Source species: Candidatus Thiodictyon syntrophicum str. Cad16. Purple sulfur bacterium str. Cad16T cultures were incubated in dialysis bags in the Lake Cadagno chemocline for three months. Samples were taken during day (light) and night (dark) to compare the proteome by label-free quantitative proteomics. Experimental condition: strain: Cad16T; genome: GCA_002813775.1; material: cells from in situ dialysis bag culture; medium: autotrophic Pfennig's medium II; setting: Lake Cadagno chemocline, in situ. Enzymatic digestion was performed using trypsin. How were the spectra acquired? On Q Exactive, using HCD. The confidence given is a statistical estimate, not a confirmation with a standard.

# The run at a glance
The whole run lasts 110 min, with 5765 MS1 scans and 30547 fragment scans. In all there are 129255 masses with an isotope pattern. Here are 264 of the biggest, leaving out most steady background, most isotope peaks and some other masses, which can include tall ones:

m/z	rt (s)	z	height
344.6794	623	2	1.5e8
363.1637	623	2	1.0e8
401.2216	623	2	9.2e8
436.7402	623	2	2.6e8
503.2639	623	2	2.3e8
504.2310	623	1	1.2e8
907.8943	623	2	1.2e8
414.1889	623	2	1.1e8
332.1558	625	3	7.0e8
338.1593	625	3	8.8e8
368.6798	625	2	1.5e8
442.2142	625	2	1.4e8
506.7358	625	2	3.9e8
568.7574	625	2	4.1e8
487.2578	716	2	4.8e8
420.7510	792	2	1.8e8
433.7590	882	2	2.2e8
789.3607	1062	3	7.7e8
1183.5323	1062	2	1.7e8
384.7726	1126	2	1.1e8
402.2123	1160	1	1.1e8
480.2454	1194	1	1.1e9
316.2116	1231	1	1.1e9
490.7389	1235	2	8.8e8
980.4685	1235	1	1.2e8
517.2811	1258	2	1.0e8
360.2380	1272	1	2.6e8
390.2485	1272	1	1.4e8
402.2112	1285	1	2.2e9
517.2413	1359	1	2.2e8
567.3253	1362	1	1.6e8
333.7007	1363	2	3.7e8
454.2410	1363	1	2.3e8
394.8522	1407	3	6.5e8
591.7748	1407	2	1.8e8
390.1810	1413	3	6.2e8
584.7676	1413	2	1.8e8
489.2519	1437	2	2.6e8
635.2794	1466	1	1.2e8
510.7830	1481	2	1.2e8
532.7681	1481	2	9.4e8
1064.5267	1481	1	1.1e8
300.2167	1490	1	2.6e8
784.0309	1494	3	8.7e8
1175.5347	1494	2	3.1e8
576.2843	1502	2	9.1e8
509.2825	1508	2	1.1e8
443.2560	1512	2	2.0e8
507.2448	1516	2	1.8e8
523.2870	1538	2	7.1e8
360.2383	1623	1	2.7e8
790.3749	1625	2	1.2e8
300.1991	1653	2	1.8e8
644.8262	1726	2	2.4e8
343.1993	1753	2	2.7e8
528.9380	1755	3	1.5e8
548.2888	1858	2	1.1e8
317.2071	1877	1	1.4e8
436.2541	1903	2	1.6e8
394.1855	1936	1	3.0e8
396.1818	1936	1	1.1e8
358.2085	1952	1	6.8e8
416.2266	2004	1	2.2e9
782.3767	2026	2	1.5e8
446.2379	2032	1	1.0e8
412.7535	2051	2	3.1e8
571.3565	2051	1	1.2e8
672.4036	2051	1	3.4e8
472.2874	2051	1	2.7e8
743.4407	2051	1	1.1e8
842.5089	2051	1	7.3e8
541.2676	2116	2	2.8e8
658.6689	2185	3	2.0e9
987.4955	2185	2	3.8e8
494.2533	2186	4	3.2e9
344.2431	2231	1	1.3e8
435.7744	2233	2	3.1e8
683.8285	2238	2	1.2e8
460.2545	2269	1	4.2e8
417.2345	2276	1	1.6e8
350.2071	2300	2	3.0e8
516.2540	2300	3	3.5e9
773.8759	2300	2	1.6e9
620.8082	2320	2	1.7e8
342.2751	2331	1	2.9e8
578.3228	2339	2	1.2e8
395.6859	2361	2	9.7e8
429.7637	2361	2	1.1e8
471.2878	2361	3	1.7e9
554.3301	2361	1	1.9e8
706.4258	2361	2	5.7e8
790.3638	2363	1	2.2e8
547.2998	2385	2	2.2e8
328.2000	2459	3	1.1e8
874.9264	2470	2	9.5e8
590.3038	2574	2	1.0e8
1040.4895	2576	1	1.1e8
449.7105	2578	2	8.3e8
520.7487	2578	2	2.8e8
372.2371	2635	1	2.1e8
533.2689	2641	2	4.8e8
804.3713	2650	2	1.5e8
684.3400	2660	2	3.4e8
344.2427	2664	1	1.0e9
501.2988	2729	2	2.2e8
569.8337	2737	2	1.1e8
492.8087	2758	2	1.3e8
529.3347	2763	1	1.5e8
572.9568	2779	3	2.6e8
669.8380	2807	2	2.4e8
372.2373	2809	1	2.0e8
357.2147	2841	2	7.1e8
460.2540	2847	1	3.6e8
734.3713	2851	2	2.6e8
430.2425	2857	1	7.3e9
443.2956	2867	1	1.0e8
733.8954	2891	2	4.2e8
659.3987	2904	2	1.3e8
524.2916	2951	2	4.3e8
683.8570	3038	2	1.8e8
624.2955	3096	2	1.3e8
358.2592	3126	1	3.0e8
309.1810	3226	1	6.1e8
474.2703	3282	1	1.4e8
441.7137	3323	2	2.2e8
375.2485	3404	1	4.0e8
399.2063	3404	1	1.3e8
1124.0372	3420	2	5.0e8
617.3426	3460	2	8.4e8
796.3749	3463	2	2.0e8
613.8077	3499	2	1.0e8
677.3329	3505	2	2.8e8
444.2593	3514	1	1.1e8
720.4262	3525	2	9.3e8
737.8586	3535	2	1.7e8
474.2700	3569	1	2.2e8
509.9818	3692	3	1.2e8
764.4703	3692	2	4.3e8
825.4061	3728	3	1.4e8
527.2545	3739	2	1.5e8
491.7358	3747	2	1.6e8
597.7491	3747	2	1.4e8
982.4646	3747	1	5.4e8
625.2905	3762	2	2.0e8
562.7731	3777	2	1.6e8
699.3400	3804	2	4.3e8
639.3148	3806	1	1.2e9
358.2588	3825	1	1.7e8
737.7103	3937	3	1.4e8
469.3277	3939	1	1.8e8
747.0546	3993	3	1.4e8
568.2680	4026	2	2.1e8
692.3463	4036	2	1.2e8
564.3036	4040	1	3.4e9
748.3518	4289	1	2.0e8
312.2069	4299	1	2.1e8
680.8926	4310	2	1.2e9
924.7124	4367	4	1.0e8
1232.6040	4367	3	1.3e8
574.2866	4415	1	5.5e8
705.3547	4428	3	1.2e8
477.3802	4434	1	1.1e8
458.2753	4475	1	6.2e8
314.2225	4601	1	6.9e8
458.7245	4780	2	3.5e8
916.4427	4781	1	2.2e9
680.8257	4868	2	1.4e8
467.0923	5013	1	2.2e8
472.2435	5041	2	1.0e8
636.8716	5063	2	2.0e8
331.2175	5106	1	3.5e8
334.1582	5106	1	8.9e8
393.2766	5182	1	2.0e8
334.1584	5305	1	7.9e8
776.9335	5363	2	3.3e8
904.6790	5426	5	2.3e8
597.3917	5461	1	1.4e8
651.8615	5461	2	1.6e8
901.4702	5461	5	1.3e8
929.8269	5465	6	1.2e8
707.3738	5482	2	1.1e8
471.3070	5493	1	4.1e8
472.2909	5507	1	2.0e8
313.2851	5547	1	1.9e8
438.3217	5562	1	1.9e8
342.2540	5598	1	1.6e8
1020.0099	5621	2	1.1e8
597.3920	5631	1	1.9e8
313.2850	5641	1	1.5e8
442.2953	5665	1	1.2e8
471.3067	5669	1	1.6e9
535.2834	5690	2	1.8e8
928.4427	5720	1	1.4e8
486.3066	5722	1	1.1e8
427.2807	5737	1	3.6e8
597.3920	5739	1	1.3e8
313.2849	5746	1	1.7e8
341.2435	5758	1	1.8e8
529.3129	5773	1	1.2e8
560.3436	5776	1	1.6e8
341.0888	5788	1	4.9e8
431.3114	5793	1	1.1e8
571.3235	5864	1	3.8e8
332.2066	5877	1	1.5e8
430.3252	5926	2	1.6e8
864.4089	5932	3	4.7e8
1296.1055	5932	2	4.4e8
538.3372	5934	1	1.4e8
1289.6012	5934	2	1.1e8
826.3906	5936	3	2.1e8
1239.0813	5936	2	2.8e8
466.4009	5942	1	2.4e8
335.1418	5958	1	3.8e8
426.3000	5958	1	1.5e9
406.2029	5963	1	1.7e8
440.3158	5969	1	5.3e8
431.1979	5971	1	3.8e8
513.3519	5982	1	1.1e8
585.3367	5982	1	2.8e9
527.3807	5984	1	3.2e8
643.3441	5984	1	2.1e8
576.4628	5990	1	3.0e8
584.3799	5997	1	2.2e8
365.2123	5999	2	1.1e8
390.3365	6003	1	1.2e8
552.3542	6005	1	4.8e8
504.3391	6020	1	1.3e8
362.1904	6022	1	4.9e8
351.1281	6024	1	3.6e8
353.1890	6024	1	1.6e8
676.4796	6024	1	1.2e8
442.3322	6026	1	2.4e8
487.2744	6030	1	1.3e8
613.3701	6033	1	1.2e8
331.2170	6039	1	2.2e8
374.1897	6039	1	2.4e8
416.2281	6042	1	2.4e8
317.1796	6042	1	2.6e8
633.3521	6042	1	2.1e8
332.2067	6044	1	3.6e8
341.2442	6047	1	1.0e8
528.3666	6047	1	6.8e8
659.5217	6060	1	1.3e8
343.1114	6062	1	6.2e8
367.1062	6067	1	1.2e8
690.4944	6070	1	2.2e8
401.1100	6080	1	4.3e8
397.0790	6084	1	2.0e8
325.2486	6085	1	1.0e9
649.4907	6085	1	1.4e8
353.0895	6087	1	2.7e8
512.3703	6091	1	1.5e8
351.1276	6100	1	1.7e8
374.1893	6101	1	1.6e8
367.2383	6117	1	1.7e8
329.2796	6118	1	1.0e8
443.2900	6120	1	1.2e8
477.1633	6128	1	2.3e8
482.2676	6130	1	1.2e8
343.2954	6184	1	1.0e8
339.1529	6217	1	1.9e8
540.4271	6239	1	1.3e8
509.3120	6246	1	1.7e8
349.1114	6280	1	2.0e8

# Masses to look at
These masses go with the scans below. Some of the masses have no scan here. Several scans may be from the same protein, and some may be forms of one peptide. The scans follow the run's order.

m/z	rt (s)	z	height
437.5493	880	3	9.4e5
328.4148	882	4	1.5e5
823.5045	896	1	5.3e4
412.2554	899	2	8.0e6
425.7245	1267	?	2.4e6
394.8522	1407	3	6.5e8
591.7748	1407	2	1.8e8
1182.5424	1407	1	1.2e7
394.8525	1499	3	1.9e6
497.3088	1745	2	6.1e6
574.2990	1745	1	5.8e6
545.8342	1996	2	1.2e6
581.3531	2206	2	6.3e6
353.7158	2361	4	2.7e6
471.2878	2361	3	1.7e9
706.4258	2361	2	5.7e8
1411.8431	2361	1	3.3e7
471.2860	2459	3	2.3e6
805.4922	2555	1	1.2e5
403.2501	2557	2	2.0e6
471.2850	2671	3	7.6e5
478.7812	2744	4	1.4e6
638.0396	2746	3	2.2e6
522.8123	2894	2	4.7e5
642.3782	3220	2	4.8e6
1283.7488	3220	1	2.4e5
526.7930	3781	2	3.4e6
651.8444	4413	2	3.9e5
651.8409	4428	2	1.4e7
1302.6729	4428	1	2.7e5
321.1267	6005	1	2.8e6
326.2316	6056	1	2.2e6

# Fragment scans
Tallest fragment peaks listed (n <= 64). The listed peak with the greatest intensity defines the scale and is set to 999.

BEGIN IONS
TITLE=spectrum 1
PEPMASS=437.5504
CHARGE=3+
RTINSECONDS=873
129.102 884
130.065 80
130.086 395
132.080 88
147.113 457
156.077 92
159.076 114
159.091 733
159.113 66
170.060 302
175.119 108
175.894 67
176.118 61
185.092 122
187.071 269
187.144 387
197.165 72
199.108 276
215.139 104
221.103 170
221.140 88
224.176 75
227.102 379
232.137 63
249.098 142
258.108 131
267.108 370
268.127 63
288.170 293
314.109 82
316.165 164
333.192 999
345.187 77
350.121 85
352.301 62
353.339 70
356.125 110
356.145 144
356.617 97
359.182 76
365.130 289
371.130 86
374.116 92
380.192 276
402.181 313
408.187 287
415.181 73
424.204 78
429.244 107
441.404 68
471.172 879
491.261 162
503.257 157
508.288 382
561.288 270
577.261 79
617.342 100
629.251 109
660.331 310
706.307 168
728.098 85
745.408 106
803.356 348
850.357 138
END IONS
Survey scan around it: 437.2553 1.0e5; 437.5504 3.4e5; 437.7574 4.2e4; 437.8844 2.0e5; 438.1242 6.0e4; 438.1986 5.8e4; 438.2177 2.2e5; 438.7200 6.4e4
Plausible peptides:
  KIEHPEEDWK (confidence 0.99)
Source protein: Light-harvesting protein (THSYN_30995, A0A2K8UII6, Candidatus Thiodictyon)
Ion assignments: 129.102 is y1-H2O, 130.086 is y1-NH3, 147.113 is y1, 159.091 is immonium W, 224.176 is b2-H2O, 316.165 is y2-NH3, 333.192 is y2, 356.145 is internal PEE, 359.182 is b6-NH3++, 374.116 is internal EED, 380.192 is internal IEH, 402.181 is y6++, 471.172 is internal PEED, 491.261 is b4-NH3, 508.288 is b4, 577.261 is y4, 706.307 is y5, 803.356 is y6

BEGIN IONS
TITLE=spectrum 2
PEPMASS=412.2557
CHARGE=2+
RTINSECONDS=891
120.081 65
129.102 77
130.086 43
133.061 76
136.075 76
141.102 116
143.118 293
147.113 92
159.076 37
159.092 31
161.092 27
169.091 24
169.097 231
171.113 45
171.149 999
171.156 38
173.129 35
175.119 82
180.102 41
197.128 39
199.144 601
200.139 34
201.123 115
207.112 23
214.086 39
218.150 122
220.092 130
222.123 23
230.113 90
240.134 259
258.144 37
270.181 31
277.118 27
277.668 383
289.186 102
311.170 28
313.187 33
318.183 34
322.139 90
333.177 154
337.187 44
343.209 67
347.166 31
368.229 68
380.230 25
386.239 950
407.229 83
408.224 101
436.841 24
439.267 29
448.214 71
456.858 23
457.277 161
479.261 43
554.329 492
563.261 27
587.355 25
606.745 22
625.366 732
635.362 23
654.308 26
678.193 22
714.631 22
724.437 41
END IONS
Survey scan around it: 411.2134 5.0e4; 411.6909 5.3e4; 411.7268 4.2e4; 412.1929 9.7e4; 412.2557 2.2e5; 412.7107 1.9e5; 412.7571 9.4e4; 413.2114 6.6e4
Plausible peptides:
  VVAPAPAAK (confidence 0.99)
Source protein: Light-harvesting protein (THSYN_30995, A0A2K8UII6, Candidatus Thiodictyon)
Ion assignments: 129.102 is y1-H2O, 130.086 is y1-NH3, 141.102 is internal AP-CO, 143.118 is internal VA-CO, 147.113 is y1, 169.097 is internal AP, 171.113 is internal VA, 171.149 is a2, 199.144 is b2, 200.139 is y2-H2O, 201.123 is y2-NH3, 218.150 is y2, 240.134 is internal APA, 270.181 is b3, 277.668 is y6++, 289.186 is y3, 311.170 is internal APAA, 313.187 is y7++, 337.187 is internal APAP, 368.229 is y4-H2O, 386.239 is y4, 408.224 is internal PAPAA, 457.277 is y5, 554.329 is y6, 625.366 is y7, 724.437 is y8

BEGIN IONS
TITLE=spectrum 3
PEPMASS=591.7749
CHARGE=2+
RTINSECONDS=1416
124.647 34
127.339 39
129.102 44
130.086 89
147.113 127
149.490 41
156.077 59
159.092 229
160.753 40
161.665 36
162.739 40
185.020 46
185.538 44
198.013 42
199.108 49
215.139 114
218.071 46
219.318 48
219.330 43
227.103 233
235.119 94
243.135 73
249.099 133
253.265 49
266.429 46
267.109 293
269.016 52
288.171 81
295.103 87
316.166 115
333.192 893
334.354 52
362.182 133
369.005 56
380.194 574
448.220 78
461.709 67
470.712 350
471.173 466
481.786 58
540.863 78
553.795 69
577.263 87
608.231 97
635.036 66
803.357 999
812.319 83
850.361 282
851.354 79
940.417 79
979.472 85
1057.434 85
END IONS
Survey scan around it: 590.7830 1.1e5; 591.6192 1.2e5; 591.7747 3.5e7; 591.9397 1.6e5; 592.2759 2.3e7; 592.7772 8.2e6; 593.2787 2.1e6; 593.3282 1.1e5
Relative to scan 1, this peptide measures about 128.09 Da lighter. Recurring here: scan 1's y1, y2, y4 and y6. Shifted by that mass: that scan's b4 to 380.194 (b3 here).
Plausible peptides:
  IEHPEEDWK (confidence 0.99)
Source protein: Light-harvesting protein (THSYN_30995, A0A2K8UII6, Candidatus Thiodictyon)
Ion assignments: 129.102 is y1-H2O, 130.086 is y1-NH3, 147.113 is y1, 159.092 is immonium W, 199.108 is internal PE-CO, 215.139 is a2, 227.103 is internal PE, 235.119 is internal HP, 243.135 is b2, 249.099 is internal EH-H2O, 267.109 is internal EH, 316.166 is y2-NH3, 333.192 is y2, 362.182 is b3-H2O, 380.194 is b3, 448.220 is y3, 461.709 is y7-H2O++, 470.712 is y7++, 471.173 is internal PEED, 577.263 is y4, 803.357 is y6, 850.361 is b7, 940.417 is y7

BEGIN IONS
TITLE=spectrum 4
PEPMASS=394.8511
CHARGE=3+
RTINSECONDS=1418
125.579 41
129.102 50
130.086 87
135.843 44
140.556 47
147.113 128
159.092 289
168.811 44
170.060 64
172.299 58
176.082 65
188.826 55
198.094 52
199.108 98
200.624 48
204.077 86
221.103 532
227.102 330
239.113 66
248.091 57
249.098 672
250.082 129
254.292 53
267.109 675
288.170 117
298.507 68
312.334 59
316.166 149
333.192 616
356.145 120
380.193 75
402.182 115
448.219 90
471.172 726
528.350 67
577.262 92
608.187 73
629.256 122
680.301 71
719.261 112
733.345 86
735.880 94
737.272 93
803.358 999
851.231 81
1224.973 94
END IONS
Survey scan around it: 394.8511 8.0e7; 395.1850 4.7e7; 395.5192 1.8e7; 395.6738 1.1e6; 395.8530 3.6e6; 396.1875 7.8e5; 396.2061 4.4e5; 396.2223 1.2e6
The same neutral mass as scan 3, in a different charge state and at about the same time. Recurring here: scan 3's b3, y1, y2, y3, y4 and y6.
Plausible peptides:
  IEHPEEDWK (confidence 0.99)
Source protein: Light-harvesting protein (THSYN_30995, A0A2K8UII6, Candidatus Thiodictyon)
Ion assignments: 129.102 is y1-H2O, 130.086 is y1-NH3, 147.113 is y1, 159.092 is immonium W, 316.166 is y2-NH3, 333.192 is y2, 356.145 is internal PEE, 380.193 is b3, 402.182 is y6++, 448.219 is y3, 471.172 is internal PEED, 577.262 is y4, 803.358 is y6

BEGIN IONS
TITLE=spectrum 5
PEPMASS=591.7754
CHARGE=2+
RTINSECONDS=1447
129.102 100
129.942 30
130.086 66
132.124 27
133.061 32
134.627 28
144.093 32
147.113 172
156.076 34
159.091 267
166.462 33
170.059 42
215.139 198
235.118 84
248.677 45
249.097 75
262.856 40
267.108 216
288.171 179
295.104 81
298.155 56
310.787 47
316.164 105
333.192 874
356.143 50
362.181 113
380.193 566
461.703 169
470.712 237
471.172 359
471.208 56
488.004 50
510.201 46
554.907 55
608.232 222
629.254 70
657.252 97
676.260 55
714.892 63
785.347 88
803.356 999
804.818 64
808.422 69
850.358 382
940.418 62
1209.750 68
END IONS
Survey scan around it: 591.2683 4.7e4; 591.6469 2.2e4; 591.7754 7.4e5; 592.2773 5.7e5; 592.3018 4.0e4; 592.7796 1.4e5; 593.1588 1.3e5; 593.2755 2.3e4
The same precursor as scan 3. The peaks in common include scan 3's b3, b7, y1, y2, y6, y7 and y7++.
Plausible peptides:
  IEHPEEDWK (confidence 0.99)
Source protein: Light-harvesting protein (THSYN_30995, A0A2K8UII6, Candidatus Thiodictyon)
Ion assignments: 129.102 is y1-H2O, 130.086 is y1-NH3, 147.113 is y1, 159.091 is immonium W, 215.139 is a2, 235.118 is internal HP, 249.097 is internal EH-H2O, 267.108 is internal EH, 316.164 is y2-NH3, 333.192 is y2, 356.143 is internal PEE, 362.181 is b3-H2O, 380.193 is b3, 461.703 is y7-H2O++, 470.712 is y7++, 471.172 is internal PEED, 657.252 is internal PEEDW, 785.347 is y6-H2O, 803.356 is y6, 850.358 is b7, 940.418 is y7

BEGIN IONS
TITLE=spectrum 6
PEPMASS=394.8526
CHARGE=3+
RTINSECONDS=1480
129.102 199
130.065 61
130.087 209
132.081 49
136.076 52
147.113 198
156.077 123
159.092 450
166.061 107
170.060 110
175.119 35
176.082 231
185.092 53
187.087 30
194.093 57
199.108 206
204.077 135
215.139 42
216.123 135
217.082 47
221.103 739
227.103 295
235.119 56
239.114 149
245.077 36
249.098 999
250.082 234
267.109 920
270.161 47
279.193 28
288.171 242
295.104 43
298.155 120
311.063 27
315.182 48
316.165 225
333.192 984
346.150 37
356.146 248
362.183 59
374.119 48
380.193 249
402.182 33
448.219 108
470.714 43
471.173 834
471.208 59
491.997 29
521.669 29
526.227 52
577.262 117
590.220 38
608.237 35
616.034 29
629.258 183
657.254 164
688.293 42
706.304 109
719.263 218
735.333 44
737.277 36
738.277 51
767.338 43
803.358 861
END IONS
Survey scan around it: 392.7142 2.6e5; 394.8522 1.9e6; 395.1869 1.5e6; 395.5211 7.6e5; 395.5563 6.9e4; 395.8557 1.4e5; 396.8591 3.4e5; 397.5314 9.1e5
Same neutral mass as scan 5, at another charge. The peaks in common include that scan's b3, y1, y2, y6 and y7++.
Plausible peptides:
  IEHPEEDWK (confidence 0.99)
Source protein: Light-harvesting protein (THSYN_30995, A0A2K8UII6, Candidatus Thiodictyon)
Ion assignments: 129.102 is y1-H2O, 130.087 is y1-NH3, 147.113 is y1, 159.092 is immonium W, 215.139 is a2, 315.182 is y2-H2O, 316.165 is y2-NH3, 333.192 is y2, 356.146 is internal PEE, 362.183 is b3-H2O, 374.119 is internal EED, 380.193 is b3, 402.182 is y6++, 448.219 is y3, 470.714 is y7++, 471.173 is internal PEED, 526.227 is y8-H2O++, 577.262 is y4, 657.254 is internal PEEDW, 688.293 is y5-H2O, 706.304 is y5, 735.333 is b6, 803.358 is y6

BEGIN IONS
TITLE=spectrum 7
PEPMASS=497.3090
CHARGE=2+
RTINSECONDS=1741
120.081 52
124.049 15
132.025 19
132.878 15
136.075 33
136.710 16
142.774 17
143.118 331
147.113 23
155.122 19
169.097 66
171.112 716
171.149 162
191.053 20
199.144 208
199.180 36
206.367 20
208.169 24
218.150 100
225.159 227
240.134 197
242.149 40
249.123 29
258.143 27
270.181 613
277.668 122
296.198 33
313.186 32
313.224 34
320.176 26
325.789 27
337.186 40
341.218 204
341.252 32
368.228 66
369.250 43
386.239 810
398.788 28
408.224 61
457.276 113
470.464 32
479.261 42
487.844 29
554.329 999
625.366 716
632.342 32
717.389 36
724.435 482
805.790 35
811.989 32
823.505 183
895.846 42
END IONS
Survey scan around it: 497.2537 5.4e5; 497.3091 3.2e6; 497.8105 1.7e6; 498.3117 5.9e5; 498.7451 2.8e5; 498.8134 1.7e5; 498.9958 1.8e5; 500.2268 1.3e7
Compared with scan 2, this peptide measures about 170.11 Da heavier. The peaks in common include scan 2's y2, y4, y5, y6, y6++, y7, y7++ and y8. Moved by the same mass: that scan's b2 to 369.250 (b4 here).
Plausible peptides:
  VAVVAPAPAAK (confidence 0.99)
Source protein: Light-harvesting protein (THSYN_30995, A0A2K8UII6, Candidatus Thiodictyon)
Ion assignments: 143.118 is a2, 147.113 is y1, 169.097 is internal AP, 171.112 is b2, 171.149 is internal VV-CO, 199.144 is internal VV, 218.150 is y2, 240.134 is internal APA, 270.181 is b3, 277.668 is y6++, 313.186 is y7++, 337.186 is internal APAP, 341.218 is internal AVVA, 341.252 is a4, 368.228 is y4-H2O, 369.250 is b4, 386.239 is y4, 408.224 is internal PAPAA, 457.276 is y5, 554.329 is y6, 625.366 is y7, 724.435 is y8, 823.505 is y9

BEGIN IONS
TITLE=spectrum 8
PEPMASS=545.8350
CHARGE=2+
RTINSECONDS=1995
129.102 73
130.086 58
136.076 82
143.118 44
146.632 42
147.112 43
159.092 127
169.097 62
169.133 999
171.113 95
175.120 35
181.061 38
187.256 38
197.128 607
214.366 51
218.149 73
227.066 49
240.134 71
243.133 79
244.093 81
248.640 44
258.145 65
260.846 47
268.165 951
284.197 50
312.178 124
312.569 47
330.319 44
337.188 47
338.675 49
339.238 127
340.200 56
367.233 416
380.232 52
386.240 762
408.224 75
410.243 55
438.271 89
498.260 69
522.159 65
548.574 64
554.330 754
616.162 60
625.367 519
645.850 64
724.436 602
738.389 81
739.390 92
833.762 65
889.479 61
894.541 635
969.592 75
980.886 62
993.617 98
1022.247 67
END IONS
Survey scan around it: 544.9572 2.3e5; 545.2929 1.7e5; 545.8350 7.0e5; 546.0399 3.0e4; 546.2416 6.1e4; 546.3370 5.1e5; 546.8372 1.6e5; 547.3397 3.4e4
Against scan 7, the neutral mass is about 97.05 Da heavier. The peaks in common include scan 7's y1, y2, y4, y6, y7 and y8. Moved by the same mass: that scan's b2 to 268.165 (b3 here), b3 to 367.233 (b4 here).
Plausible peptides:
  PVAVVAPAPAAK (confidence 0.99)
Source protein: Light-harvesting protein (THSYN_30995, A0A2K8UII6, Candidatus Thiodictyon)
Ion assignments: 129.102 is y1-H2O, 130.086 is y1-NH3, 143.118 is internal VA-CO, 147.112 is y1, 169.097 is internal AP, 169.133 is a2, 171.113 is internal VA, 197.128 is b2, 218.149 is y2, 240.134 is internal APA, 268.165 is b3, 337.188 is internal APAP, 339.238 is a4, 367.233 is b4, 386.240 is y4, 408.224 is internal PAPAA, 554.330 is y6, 625.367 is y7, 724.436 is y8, 894.541 is y10, 993.617 is y11

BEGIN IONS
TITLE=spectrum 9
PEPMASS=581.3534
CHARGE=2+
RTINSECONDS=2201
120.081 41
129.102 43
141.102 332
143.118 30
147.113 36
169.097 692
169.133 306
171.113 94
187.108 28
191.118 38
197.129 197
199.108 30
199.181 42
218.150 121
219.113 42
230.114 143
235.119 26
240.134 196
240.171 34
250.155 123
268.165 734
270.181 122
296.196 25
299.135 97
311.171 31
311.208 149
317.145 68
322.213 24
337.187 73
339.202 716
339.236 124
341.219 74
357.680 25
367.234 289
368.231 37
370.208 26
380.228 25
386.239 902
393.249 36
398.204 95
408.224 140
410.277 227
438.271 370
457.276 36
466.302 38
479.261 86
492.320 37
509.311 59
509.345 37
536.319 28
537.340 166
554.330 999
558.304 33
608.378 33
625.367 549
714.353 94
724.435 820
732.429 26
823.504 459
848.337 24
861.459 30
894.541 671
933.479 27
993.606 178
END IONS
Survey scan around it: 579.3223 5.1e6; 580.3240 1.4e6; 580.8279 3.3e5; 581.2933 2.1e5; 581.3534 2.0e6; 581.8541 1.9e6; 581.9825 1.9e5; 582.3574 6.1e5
Relative to scan 8, this peptide measures about 71.04 Da heavier. The peaks in common include scan 8's y1, y2, y4, y6, y7, y8, y10 and y11. Moved by the same mass: scan 8's b2 to 268.165 (b3 here), b3 to 339.202 (b4 here), b4 to 438.271 (b5 here).
Plausible peptides:
  APVAVVAPAPAAK (confidence 0.99)
Source protein: Light-harvesting protein (THSYN_30995, A0A2K8UII6, Candidatus Thiodictyon)
Ion assignments: 129.102 is y1-H2O, 141.102 is a2, 143.118 is internal VA-CO, 147.113 is y1, 169.097 is b2, 169.133 is internal PV-CO, 171.113 is internal VA, 197.129 is internal PV, 218.150 is y2, 240.134 is internal APA, 240.171 is a3, 250.155 is b3-H2O, 268.165 is b3, 270.181 is internal VAV, 311.171 is internal APAA, 311.208 is a4, 337.187 is internal APAP, 339.202 is b4, 341.219 is internal AVVA, 367.234 is internal PVAV, 368.231 is y4-H2O, 386.239 is y4, 408.224 is internal PAPAA, 410.277 is a5, 438.271 is b5, 457.276 is y5, 466.302 is internal PVAVV, 509.345 is a6, 537.340 is b6, 554.330 is y6, 608.378 is b7, 625.367 is y7, 724.435 is y8, 823.504 is y9, 894.541 is y10, 993.606 is y11

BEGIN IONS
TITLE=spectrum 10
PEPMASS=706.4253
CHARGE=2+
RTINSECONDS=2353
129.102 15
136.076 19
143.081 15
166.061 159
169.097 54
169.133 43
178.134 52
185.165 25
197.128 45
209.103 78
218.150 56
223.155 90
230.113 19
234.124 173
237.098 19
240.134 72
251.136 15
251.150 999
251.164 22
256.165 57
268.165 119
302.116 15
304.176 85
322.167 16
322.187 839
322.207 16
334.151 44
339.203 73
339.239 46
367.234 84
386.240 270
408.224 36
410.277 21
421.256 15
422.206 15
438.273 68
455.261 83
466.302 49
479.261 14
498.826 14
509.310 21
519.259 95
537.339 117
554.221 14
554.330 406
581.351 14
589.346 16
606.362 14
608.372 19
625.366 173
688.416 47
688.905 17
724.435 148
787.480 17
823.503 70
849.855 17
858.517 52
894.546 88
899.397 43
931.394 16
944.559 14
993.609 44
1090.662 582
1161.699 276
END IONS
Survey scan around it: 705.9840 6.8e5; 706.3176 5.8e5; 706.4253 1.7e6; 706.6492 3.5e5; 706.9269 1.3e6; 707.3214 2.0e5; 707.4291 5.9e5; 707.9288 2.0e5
Relative to scan 9, this peptide measures about 250.14 Da heavier. Shared peaks include that scan's y2, y4, y6, y7, y8, y9, y10 and y11. Moved by the same mass: that scan's b4 to 589.346 (b6 here), b5 to 688.416 (b7 here), b6 to 787.480 (b8 here), b7 to 858.517 (b9 here).
Plausible peptides:
  LHAPVAVVAPAPAAK (confidence 0.99)
Source protein: Light-harvesting protein (THSYN_30995, A0A2K8UII6, Candidatus Thiodictyon)
Ion assignments: 129.102 is y1-H2O, 143.081 is internal AA, 169.097 is internal AP, 169.133 is internal PV-CO, 197.128 is internal PV, 209.103 is internal HA, 218.150 is y2, 223.155 is a2, 240.134 is internal APA, 251.150 is b2, 268.165 is internal APV, 304.176 is b3-H2O, 322.187 is b3, 339.203 is internal APVA, 367.234 is internal PVAV, 386.240 is y4, 408.224 is internal PAPAA, 466.302 is internal PVAVV, 537.339 is internal PVAVVA, 554.330 is y6, 581.351 is y13++, 589.346 is b6, 625.366 is y7, 688.416 is b7, 724.435 is y8, 787.480 is b8, 823.503 is y9, 858.517 is b9, 894.546 is y10, 993.609 is y11, 1090.662 is y12, 1161.699 is y13

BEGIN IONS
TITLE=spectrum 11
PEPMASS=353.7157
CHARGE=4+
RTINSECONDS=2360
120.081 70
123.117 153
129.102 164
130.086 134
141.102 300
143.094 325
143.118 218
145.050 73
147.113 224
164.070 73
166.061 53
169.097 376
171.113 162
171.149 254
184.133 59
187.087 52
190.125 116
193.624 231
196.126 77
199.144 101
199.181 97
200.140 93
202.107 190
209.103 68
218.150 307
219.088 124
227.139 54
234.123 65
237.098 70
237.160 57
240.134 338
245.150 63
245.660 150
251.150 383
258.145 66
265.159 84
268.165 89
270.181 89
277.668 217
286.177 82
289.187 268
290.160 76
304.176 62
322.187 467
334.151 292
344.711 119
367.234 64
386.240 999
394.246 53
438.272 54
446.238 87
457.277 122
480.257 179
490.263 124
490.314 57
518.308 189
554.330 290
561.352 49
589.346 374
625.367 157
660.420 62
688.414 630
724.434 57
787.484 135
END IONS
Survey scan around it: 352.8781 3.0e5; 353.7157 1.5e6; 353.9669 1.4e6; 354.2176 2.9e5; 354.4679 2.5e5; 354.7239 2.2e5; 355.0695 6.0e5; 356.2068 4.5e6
Same neutral mass as scan 10, in a different charge state and at about the same time. The peaks in common include that scan's b6, b7, b8, y2, y4, y6, y7 and y8.
Plausible peptides:
  LHAPVAVVAPAPAAK (confidence 0.99)
Source protein: Light-harvesting protein (THSYN_30995, A0A2K8UII6, Candidatus Thiodictyon)
Ion assignments: 129.102 is y1-H2O, 130.086 is y1-NH3, 141.102 is internal AP-CO, 143.118 is internal VA-CO, 147.113 is y1, 169.097 is internal AP, 171.113 is internal VA, 171.149 is internal VV-CO, 193.624 is y4++, 199.144 is internal VV, 200.140 is y2-H2O, 209.103 is internal HA, 218.150 is y2, 240.134 is internal APA, 251.150 is b2, 268.165 is internal APV, 270.181 is internal VAV, 277.668 is y6++, 289.187 is y3, 304.176 is b3-H2O, 322.187 is b3, 344.711 is b7++, 367.234 is internal PVAV, 386.240 is y4, 394.246 is b8++, 457.277 is y5, 490.314 is a5, 518.308 is b5, 554.330 is y6, 561.352 is a6, 589.346 is b6, 625.367 is y7, 660.420 is a7, 688.414 is b7, 724.434 is y8, 787.484 is b8

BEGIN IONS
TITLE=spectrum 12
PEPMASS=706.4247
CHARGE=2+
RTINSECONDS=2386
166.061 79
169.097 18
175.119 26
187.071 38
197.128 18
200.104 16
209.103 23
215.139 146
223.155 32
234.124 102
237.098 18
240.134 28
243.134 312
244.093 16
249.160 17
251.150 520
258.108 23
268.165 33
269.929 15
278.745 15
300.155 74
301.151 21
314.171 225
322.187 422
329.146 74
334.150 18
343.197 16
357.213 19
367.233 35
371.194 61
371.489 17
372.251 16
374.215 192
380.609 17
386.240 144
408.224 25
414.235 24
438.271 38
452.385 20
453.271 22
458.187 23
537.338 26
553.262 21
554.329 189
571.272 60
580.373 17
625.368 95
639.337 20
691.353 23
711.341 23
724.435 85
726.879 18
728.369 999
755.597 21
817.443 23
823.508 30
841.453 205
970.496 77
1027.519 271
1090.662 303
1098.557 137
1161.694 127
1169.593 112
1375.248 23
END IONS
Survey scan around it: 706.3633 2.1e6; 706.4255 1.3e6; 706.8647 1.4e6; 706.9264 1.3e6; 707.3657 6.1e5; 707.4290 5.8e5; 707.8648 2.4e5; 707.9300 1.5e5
Same neutral mass as scan 11, in a different charge state and at about the same time. The peaks in common include scan 11's b2, b3, y4, y6, y7 and y8.
Plausible peptides:
  LHAPVAVVAPAPAAK (confidence 0.99)
Source protein: Light-harvesting protein (THSYN_30995, A0A2K8UII6, Candidatus Thiodictyon)
Ion assignments: 223.155 is a2, 240.134 is internal APA, 251.150 is b2, 268.165 is internal APV, 322.187 is b3, 367.233 is internal PVAV, 386.240 is y4, 408.224 is internal PAPAA, 537.338 is internal PVAVVA, 554.329 is y6, 625.368 is y7, 724.435 is y8, 823.508 is y9, 1090.662 is y12, 1161.694 is y13
Likely interfering peptide: LEAAGELPAADQAR, charge 2, m/z 706.36; its peaks: 175.119 is y1, 243.134 is b2, 314.171 is b3, 374.215 is y3, 571.272 is b6, 728.369 is y7, 841.453 is y8, 970.496 is y9, 1027.519 is y10, 1098.557 is y11, 1169.593 is y12

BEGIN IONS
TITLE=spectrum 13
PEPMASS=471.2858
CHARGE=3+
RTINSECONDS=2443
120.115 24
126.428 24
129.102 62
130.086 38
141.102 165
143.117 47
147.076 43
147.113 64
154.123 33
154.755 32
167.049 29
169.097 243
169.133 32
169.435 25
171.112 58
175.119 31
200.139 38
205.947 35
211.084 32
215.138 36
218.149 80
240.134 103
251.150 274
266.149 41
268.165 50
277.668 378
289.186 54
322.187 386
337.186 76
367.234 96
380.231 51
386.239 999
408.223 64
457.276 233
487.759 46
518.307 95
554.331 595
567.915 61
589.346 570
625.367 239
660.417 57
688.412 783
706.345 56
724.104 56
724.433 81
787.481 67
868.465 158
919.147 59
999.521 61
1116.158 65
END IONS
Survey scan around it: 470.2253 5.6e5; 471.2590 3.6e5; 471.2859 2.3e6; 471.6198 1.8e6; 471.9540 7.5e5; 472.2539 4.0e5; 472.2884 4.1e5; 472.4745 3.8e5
The same neutral mass as scan 10, in a different charge state. Recurring here: that scan's b6, b7, b8, y2, y4, y6, y7 and y8.
Plausible peptides:
  LHAPVAVVAPAPAAK (confidence 0.99)
Source protein: Light-harvesting protein (THSYN_30995, A0A2K8UII6, Candidatus Thiodictyon)
Ion assignments: 129.102 is y1-H2O, 130.086 is y1-NH3, 141.102 is internal AP-CO, 143.117 is internal VA-CO, 147.113 is y1, 169.097 is internal AP, 171.112 is internal VA, 200.139 is y2-H2O, 218.149 is y2, 240.134 is internal APA, 251.150 is b2, 266.149 is internal PAP, 268.165 is internal APV, 277.668 is y6++, 289.186 is y3, 322.187 is b3, 337.186 is internal APAP, 367.234 is internal PVAV, 386.239 is y4, 408.223 is internal PAPAA, 457.276 is y5, 518.307 is b5, 554.331 is y6, 589.346 is b6, 625.367 is y7, 660.417 is a7, 688.412 is b7, 724.433 is y8, 787.481 is b8

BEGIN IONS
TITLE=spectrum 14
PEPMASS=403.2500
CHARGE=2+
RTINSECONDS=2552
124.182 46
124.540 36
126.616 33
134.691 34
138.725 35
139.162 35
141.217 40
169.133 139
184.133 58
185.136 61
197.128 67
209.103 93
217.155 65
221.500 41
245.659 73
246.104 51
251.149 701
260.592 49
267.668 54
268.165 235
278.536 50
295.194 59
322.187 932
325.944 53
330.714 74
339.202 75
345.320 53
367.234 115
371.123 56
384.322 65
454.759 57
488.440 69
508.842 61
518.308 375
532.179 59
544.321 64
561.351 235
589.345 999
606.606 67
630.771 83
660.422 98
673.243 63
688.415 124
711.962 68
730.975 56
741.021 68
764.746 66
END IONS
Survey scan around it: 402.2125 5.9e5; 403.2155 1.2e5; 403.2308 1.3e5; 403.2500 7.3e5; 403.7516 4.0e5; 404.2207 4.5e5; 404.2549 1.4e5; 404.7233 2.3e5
Against scan 11, the neutral mass is about 606.35 Da lighter. Shared peaks include that scan's b2, b3, b5, b6 and b7.
Plausible peptides:
  LHAPVAVV (confidence 0.95)
Source protein: Light-harvesting protein (THSYN_30995, A0A2K8UII6, Candidatus Thiodictyon)
Ion assignments: 169.133 is internal PV-CO, 197.128 is internal PV, 209.103 is internal HA, 217.155 is y2, 251.149 is b2, 268.165 is internal APV, 322.187 is b3, 339.202 is internal APVA, 367.234 is internal PVAV, 518.308 is b5, 561.351 is a6, 589.345 is b6, 660.422 is a7, 688.415 is b7

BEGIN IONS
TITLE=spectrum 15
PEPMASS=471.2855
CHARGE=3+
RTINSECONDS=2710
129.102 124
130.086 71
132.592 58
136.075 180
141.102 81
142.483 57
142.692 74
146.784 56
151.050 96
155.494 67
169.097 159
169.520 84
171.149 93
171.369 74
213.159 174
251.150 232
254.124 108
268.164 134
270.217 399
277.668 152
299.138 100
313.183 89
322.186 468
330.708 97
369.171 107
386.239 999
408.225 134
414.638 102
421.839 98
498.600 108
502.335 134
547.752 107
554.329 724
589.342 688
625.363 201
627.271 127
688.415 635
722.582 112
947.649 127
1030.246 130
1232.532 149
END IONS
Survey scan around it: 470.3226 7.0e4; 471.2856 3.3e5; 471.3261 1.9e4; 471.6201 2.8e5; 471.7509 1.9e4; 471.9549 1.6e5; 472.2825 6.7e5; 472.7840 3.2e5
Same neutral mass as scan 12, at another charge, but 5 min later. The peaks in common include scan 12's b2, b3, y4, y6 and y7.
Plausible peptides:
  LHAPVAVVAPAPAAK (confidence 0.99)
Source protein: Light-harvesting protein (THSYN_30995, A0A2K8UII6, Candidatus Thiodictyon)
Ion assignments: 129.102 is y1-H2O, 130.086 is y1-NH3, 141.102 is internal AP-CO, 169.097 is internal AP, 251.150 is b2, 268.164 is internal APV, 277.668 is y6++, 313.183 is y7++, 322.186 is b3, 386.239 is y4, 408.225 is internal PAPAA, 554.329 is y6, 589.342 is b6, 625.363 is y7, 688.415 is b7

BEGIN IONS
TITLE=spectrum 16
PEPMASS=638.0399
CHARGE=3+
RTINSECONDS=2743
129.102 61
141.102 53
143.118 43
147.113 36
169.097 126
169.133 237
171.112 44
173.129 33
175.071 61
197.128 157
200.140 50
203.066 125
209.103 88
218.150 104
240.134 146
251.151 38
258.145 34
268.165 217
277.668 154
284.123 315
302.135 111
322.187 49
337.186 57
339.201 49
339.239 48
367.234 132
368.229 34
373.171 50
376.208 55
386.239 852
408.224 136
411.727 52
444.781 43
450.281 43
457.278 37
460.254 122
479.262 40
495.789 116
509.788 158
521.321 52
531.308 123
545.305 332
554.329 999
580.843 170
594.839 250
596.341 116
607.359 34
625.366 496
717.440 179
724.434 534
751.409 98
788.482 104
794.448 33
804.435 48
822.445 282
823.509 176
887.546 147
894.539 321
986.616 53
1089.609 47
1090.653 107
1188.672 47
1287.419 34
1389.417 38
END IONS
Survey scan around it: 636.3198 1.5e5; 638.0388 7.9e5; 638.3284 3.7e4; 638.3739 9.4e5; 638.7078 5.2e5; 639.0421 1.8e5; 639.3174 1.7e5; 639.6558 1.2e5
Relative to scan 10, this peptide measures about 500.26 Da heavier. The peaks in common include scan 10's y2, y4, y6, y7, y8, y9, y10 and y12. Shifted by that mass: scan 10's b2 to 751.409 (b7 here), b3 to 822.445 (b8 here), b6 to 1089.609 (b11 here), b7 to 1188.672 (b12 here).
Plausible peptides:
  DSVAKLHAPVAVVAPAPAAK (confidence 0.99)
Source protein: Light-harvesting protein (THSYN_30995, A0A2K8UII6, Candidatus Thiodictyon)
Ion assignments: 129.102 is y1-H2O, 141.102 is internal AP-CO, 143.118 is internal VA-CO, 147.113 is y1, 169.097 is internal AP, 169.133 is internal PV-CO, 171.112 is internal VA, 175.071 is a2, 197.128 is internal PV, 200.140 is y2-H2O, 203.066 is b2, 209.103 is internal HA, 218.150 is y2, 240.134 is internal APA, 251.151 is internal LH, 258.145 is internal SVA, 268.165 is internal APV, 277.668 is y6++, 284.123 is b3-H2O, 302.135 is b3, 322.187 is internal LHA, 337.186 is internal APAP, 339.201 is internal APVA, 367.234 is internal PVAV, 368.229 is y4-H2O, 373.171 is b4, 376.208 is b7++, 386.239 is y4, 408.224 is internal PAPAA, 411.727 is b8++, 450.281 is internal AKLH, 457.278 is y5, 460.254 is b9++, 509.788 is b10++, 545.305 is b11++, 554.329 is y6, 594.839 is b12++, 596.341 is b6-H2O, 625.366 is y7, 724.434 is y8, 751.409 is b7, 794.448 is a8, 804.435 is b8-H2O, 822.445 is b8, 823.509 is y9, 894.539 is y10, 1089.609 is b11, 1090.653 is y12, 1188.672 is b12

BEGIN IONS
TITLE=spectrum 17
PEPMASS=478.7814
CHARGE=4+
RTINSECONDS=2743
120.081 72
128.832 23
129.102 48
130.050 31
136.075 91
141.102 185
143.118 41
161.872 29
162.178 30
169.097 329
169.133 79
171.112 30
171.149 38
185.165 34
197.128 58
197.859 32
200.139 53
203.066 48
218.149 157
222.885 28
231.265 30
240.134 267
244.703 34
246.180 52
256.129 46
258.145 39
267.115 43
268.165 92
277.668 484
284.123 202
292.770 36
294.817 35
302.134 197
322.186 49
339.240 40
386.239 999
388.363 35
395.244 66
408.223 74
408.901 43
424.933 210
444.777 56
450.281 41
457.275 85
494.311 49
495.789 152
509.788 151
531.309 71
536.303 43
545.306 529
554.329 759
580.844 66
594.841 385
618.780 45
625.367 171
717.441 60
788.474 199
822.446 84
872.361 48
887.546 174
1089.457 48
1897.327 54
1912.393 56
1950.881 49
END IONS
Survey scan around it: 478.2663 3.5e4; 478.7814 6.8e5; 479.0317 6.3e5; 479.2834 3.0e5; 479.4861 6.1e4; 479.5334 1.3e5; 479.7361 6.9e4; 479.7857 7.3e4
The same neutral mass as scan 16, at another charge and at about the same time. The peaks in common include scan 16's b11++, b12++, y2, y4, y5, y6, y6++ and y7.
Plausible peptides:
  DSVAKLHAPVAVVAPAPAAK (confidence 0.99)
Source protein: Light-harvesting protein (THSYN_30995, A0A2K8UII6, Candidatus Thiodictyon)
Ion assignments: 129.102 is y1-H2O, 141.102 is internal AP-CO, 143.118 is internal VA-CO, 169.097 is internal AP, 169.133 is internal PV-CO, 171.112 is internal VA, 197.128 is internal PV, 200.139 is y2-H2O, 203.066 is b2, 218.149 is y2, 240.134 is internal APA, 258.145 is internal SVA, 268.165 is internal APV, 277.668 is y6++, 284.123 is b3-H2O, 302.134 is b3, 322.186 is internal LHA, 386.239 is y4, 408.223 is internal PAPAA, 450.281 is internal AKLH, 457.275 is y5, 509.788 is b10++, 536.303 is b11-H2O++, 545.306 is b11++, 554.329 is y6, 594.841 is b12++, 625.367 is y7, 822.446 is b8

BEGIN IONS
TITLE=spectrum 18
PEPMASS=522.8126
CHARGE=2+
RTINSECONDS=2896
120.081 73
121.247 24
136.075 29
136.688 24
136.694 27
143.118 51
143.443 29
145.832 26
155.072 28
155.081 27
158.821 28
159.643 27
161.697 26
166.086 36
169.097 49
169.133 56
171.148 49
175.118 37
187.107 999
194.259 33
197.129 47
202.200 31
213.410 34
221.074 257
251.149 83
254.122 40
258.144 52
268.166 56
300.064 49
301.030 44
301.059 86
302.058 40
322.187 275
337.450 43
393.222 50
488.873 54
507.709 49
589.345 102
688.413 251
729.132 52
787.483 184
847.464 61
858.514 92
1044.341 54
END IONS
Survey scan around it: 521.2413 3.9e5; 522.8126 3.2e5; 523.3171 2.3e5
Compared with scan 14, this peptide measures about 239.13 Da heavier. The peaks in common include scan 14's b2, b3, b6 and b7.
Plausible peptides:
  LHAPVAVVAPA (confidence 0.99)
Source protein: Light-harvesting protein (THSYN_30995, A0A2K8UII6, Candidatus Thiodictyon)
Ion assignments: 169.097 is y2-H2O, 169.133 is internal PV-CO, 187.107 is y2, 197.129 is internal PV, 251.149 is b2, 258.144 is y3, 268.166 is internal APV, 322.187 is b3, 589.345 is b6, 688.413 is b7, 787.483 is b8, 858.514 is b9

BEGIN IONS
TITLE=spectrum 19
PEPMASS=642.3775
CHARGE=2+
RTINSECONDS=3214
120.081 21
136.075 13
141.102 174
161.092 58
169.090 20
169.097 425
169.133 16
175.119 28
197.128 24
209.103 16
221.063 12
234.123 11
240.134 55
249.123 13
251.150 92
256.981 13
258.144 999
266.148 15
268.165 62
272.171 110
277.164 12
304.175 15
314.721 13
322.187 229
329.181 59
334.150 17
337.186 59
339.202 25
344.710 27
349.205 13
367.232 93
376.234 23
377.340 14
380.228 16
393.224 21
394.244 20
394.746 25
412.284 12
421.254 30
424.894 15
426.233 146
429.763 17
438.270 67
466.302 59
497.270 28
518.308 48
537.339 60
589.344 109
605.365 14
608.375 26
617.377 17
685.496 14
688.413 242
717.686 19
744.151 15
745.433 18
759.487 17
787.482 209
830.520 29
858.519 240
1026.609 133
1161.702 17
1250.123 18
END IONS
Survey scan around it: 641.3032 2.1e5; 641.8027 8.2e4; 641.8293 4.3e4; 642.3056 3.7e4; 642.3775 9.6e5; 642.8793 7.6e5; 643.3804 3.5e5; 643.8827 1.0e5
Compared with scan 11, this peptide measures about 128.09 Da lighter. Shared peaks include that scan's b2, b3, b5, b6, b7, b7++, b8 and b8++. Shifted by that mass: scan 11's y3 to 161.092 (y2 here), y4 to 258.144 (y3 here), y5 to 329.181 (y4 here), y6 to 426.233 (y5 here), y7 to 497.270 (y6 here).
Plausible peptides:
  LHAPVAVVAPAPAA (confidence 0.99)
Source protein: Light-harvesting protein (THSYN_30995, A0A2K8UII6, Candidatus Thiodictyon)
Ion assignments: 141.102 is internal AP-CO, 161.092 is y2, 169.097 is internal AP, 169.133 is internal PV-CO, 197.128 is internal PV, 209.103 is internal HA, 240.134 is y3-H2O, 251.150 is b2, 258.144 is y3, 266.148 is internal PAP, 268.165 is internal APV, 304.175 is b3-H2O, 322.187 is b3, 329.181 is y4, 337.186 is internal APAP, 339.202 is internal APVA, 344.710 is b7++, 367.232 is internal PVAV, 394.244 is b8++, 426.233 is y5, 429.763 is b9++, 466.302 is internal PVAVV, 497.270 is y6, 518.308 is b5, 537.339 is internal PVAVVA, 589.344 is b6, 688.413 is b7, 759.487 is a8, 787.482 is b8, 830.520 is a9, 858.519 is b9, 1026.609 is b11

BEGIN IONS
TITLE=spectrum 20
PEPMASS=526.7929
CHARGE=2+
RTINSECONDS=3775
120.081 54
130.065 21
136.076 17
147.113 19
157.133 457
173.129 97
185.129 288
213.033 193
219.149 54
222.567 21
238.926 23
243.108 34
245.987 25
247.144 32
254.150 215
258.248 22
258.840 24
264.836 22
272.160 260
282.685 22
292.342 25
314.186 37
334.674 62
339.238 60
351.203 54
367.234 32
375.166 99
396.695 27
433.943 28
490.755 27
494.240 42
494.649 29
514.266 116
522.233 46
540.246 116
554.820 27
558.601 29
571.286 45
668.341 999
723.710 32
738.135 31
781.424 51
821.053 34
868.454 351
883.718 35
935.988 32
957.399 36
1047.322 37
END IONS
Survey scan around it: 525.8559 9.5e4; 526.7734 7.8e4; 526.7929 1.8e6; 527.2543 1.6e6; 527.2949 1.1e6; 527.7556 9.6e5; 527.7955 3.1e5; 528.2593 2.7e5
Plausible peptides:
  ALSLPGYGFK (confidence 0.99)
Source protein: Light-harvesting protein (THSYN_30995, A0A2K8UII6, Candidatus Thiodictyon)
Ion assignments: 120.081 is immonium F, 136.076 is immonium Y, 147.113 is y1, 157.133 is a2, 185.129 is b2, 254.150 is b3-H2O, 272.160 is b3, 334.674 is y6++, 351.203 is y3, 367.234 is b4-H2O, 375.166 is internal PGYG, 514.266 is y4, 522.233 is internal PGYGF, 571.286 is y5, 668.341 is y6, 781.424 is y7, 868.454 is y8

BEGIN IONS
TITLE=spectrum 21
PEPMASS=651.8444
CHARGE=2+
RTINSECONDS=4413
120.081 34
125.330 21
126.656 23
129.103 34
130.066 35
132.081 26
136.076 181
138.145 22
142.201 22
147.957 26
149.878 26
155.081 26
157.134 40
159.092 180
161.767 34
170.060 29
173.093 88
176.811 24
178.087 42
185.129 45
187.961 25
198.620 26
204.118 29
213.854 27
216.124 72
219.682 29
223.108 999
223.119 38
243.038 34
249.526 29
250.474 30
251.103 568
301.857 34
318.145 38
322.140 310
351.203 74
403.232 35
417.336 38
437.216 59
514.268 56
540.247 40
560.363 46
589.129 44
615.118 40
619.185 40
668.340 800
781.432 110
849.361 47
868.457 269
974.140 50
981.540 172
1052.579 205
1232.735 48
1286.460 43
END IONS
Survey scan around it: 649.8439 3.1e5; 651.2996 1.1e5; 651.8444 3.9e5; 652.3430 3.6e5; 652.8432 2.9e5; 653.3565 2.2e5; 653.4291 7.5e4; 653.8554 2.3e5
Compared with scan 20, the neutral mass is about 250.10 Da heavier. The peaks in common include that scan's y3, y4, y6, y7 and y8.
Plausible peptides:
  SYALSLPGYGFK (confidence 0.90)
Source protein: Light-harvesting protein (THSYN_30995, A0A2K8UII6, Candidatus Thiodictyon)
Ion assignments: 120.081 is immonium F, 129.103 is y1-H2O, 136.076 is immonium Y, 155.081 is internal PG, 157.134 is internal AL-CO, 185.129 is internal AL, 223.108 is a2, 251.103 is b2, 318.145 is internal PGY, 322.140 is b3, 351.203 is y3, 514.268 is y4, 668.340 is y6, 781.432 is y7, 868.457 is y8, 981.540 is y9, 1052.579 is y10

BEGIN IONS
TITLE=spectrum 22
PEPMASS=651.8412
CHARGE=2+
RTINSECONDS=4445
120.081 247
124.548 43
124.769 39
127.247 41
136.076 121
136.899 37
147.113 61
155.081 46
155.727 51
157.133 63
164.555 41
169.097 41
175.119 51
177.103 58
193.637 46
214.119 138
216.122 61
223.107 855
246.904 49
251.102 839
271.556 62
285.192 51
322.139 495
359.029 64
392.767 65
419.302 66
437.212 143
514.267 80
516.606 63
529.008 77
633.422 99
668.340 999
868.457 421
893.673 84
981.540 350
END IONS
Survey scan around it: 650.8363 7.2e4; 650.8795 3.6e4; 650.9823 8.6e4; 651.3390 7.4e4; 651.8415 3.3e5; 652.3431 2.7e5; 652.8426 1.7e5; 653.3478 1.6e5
The same precursor as scan 21. The peaks in common include that scan's b2, b3, y4, y6, y8 and y9.
Plausible peptides:
  SYALSLPGYGFK (confidence 0.99)
Source protein: Light-harvesting protein (THSYN_30995, A0A2K8UII6, Candidatus Thiodictyon)
Ion assignments: 120.081 is immonium F, 136.076 is immonium Y, 147.113 is y1, 155.081 is internal PG, 223.107 is a2, 251.102 is b2, 322.139 is b3, 514.267 is y4, 668.340 is y6, 868.457 is y8, 981.540 is y9

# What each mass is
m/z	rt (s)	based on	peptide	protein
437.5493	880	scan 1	KIEHPEEDWK	Light-harvesting protein (A0A2K8UII6)
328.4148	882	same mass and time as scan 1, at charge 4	KIEHPEEDWK	Light-harvesting protein (A0A2K8UII6)
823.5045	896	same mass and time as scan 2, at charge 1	VVAPAPAAK	Light-harvesting protein (A0A2K8UII6)
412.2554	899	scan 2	VVAPAPAAK	Light-harvesting protein (A0A2K8UII6)
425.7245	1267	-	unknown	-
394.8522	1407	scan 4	IEHPEEDWK	Light-harvesting protein (A0A2K8UII6)
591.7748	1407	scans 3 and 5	IEHPEEDWK	Light-harvesting protein (A0A2K8UII6)
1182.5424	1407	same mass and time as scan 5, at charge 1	IEHPEEDWK	Light-harvesting protein (A0A2K8UII6)
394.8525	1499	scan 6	IEHPEEDWK	Light-harvesting protein (A0A2K8UII6)
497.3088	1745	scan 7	VAVVAPAPAAK	Light-harvesting protein (A0A2K8UII6)
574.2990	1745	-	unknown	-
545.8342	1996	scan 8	PVAVVAPAPAAK	Light-harvesting protein (A0A2K8UII6)
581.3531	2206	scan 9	APVAVVAPAPAAK	Light-harvesting protein (A0A2K8UII6)
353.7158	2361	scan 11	LHAPVAVVAPAPAAK	Light-harvesting protein (A0A2K8UII6)
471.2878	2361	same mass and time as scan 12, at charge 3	LHAPVAVVAPAPAAK	Light-harvesting protein (A0A2K8UII6)
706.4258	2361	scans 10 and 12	LHAPVAVVAPAPAAK	Light-harvesting protein (A0A2K8UII6)
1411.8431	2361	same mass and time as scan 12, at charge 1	LHAPVAVVAPAPAAK	Light-harvesting protein (A0A2K8UII6)
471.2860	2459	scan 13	LHAPVAVVAPAPAAK	Light-harvesting protein (A0A2K8UII6)
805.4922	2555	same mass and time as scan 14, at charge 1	LHAPVAVV	Light-harvesting protein (A0A2K8UII6)
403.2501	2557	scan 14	LHAPVAVV	Light-harvesting protein (A0A2K8UII6)
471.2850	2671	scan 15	LHAPVAVVAPAPAAK	Light-harvesting protein (A0A2K8UII6)
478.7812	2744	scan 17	DSVAKLHAPVAVVAPAPAAK	Light-harvesting protein (A0A2K8UII6)
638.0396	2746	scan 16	DSVAKLHAPVAVVAPAPAAK	Light-harvesting protein (A0A2K8UII6)
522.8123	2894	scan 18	LHAPVAVVAPA	Light-harvesting protein (A0A2K8UII6)
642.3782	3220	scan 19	LHAPVAVVAPAPAA	Light-harvesting protein (A0A2K8UII6)
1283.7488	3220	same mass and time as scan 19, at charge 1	LHAPVAVVAPAPAA	Light-harvesting protein (A0A2K8UII6)
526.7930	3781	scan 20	ALSLPGYGFK	Light-harvesting protein (A0A2K8UII6)
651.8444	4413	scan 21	SYALSLPGYGFK	Light-harvesting protein (A0A2K8UII6)
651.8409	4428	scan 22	SYALSLPGYGFK	Light-harvesting protein (A0A2K8UII6)
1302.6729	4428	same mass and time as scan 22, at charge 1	SYALSLPGYGFK	Light-harvesting protein (A0A2K8UII6)
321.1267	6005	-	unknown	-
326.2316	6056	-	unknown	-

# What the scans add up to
- Scans 1, 2, 3, 4, 5, 6, 7, 8, 9, 10, 11, 12, 13, 14, 15, 16, 17, 18, 19, 20, 21 and 22: 13 peptides of Light-harvesting protein (THSYN_30995, A0A2K8UII6, Candidatus Thiodictyon). These scans cover residues 14-23 and 50-81 of its 81 residues.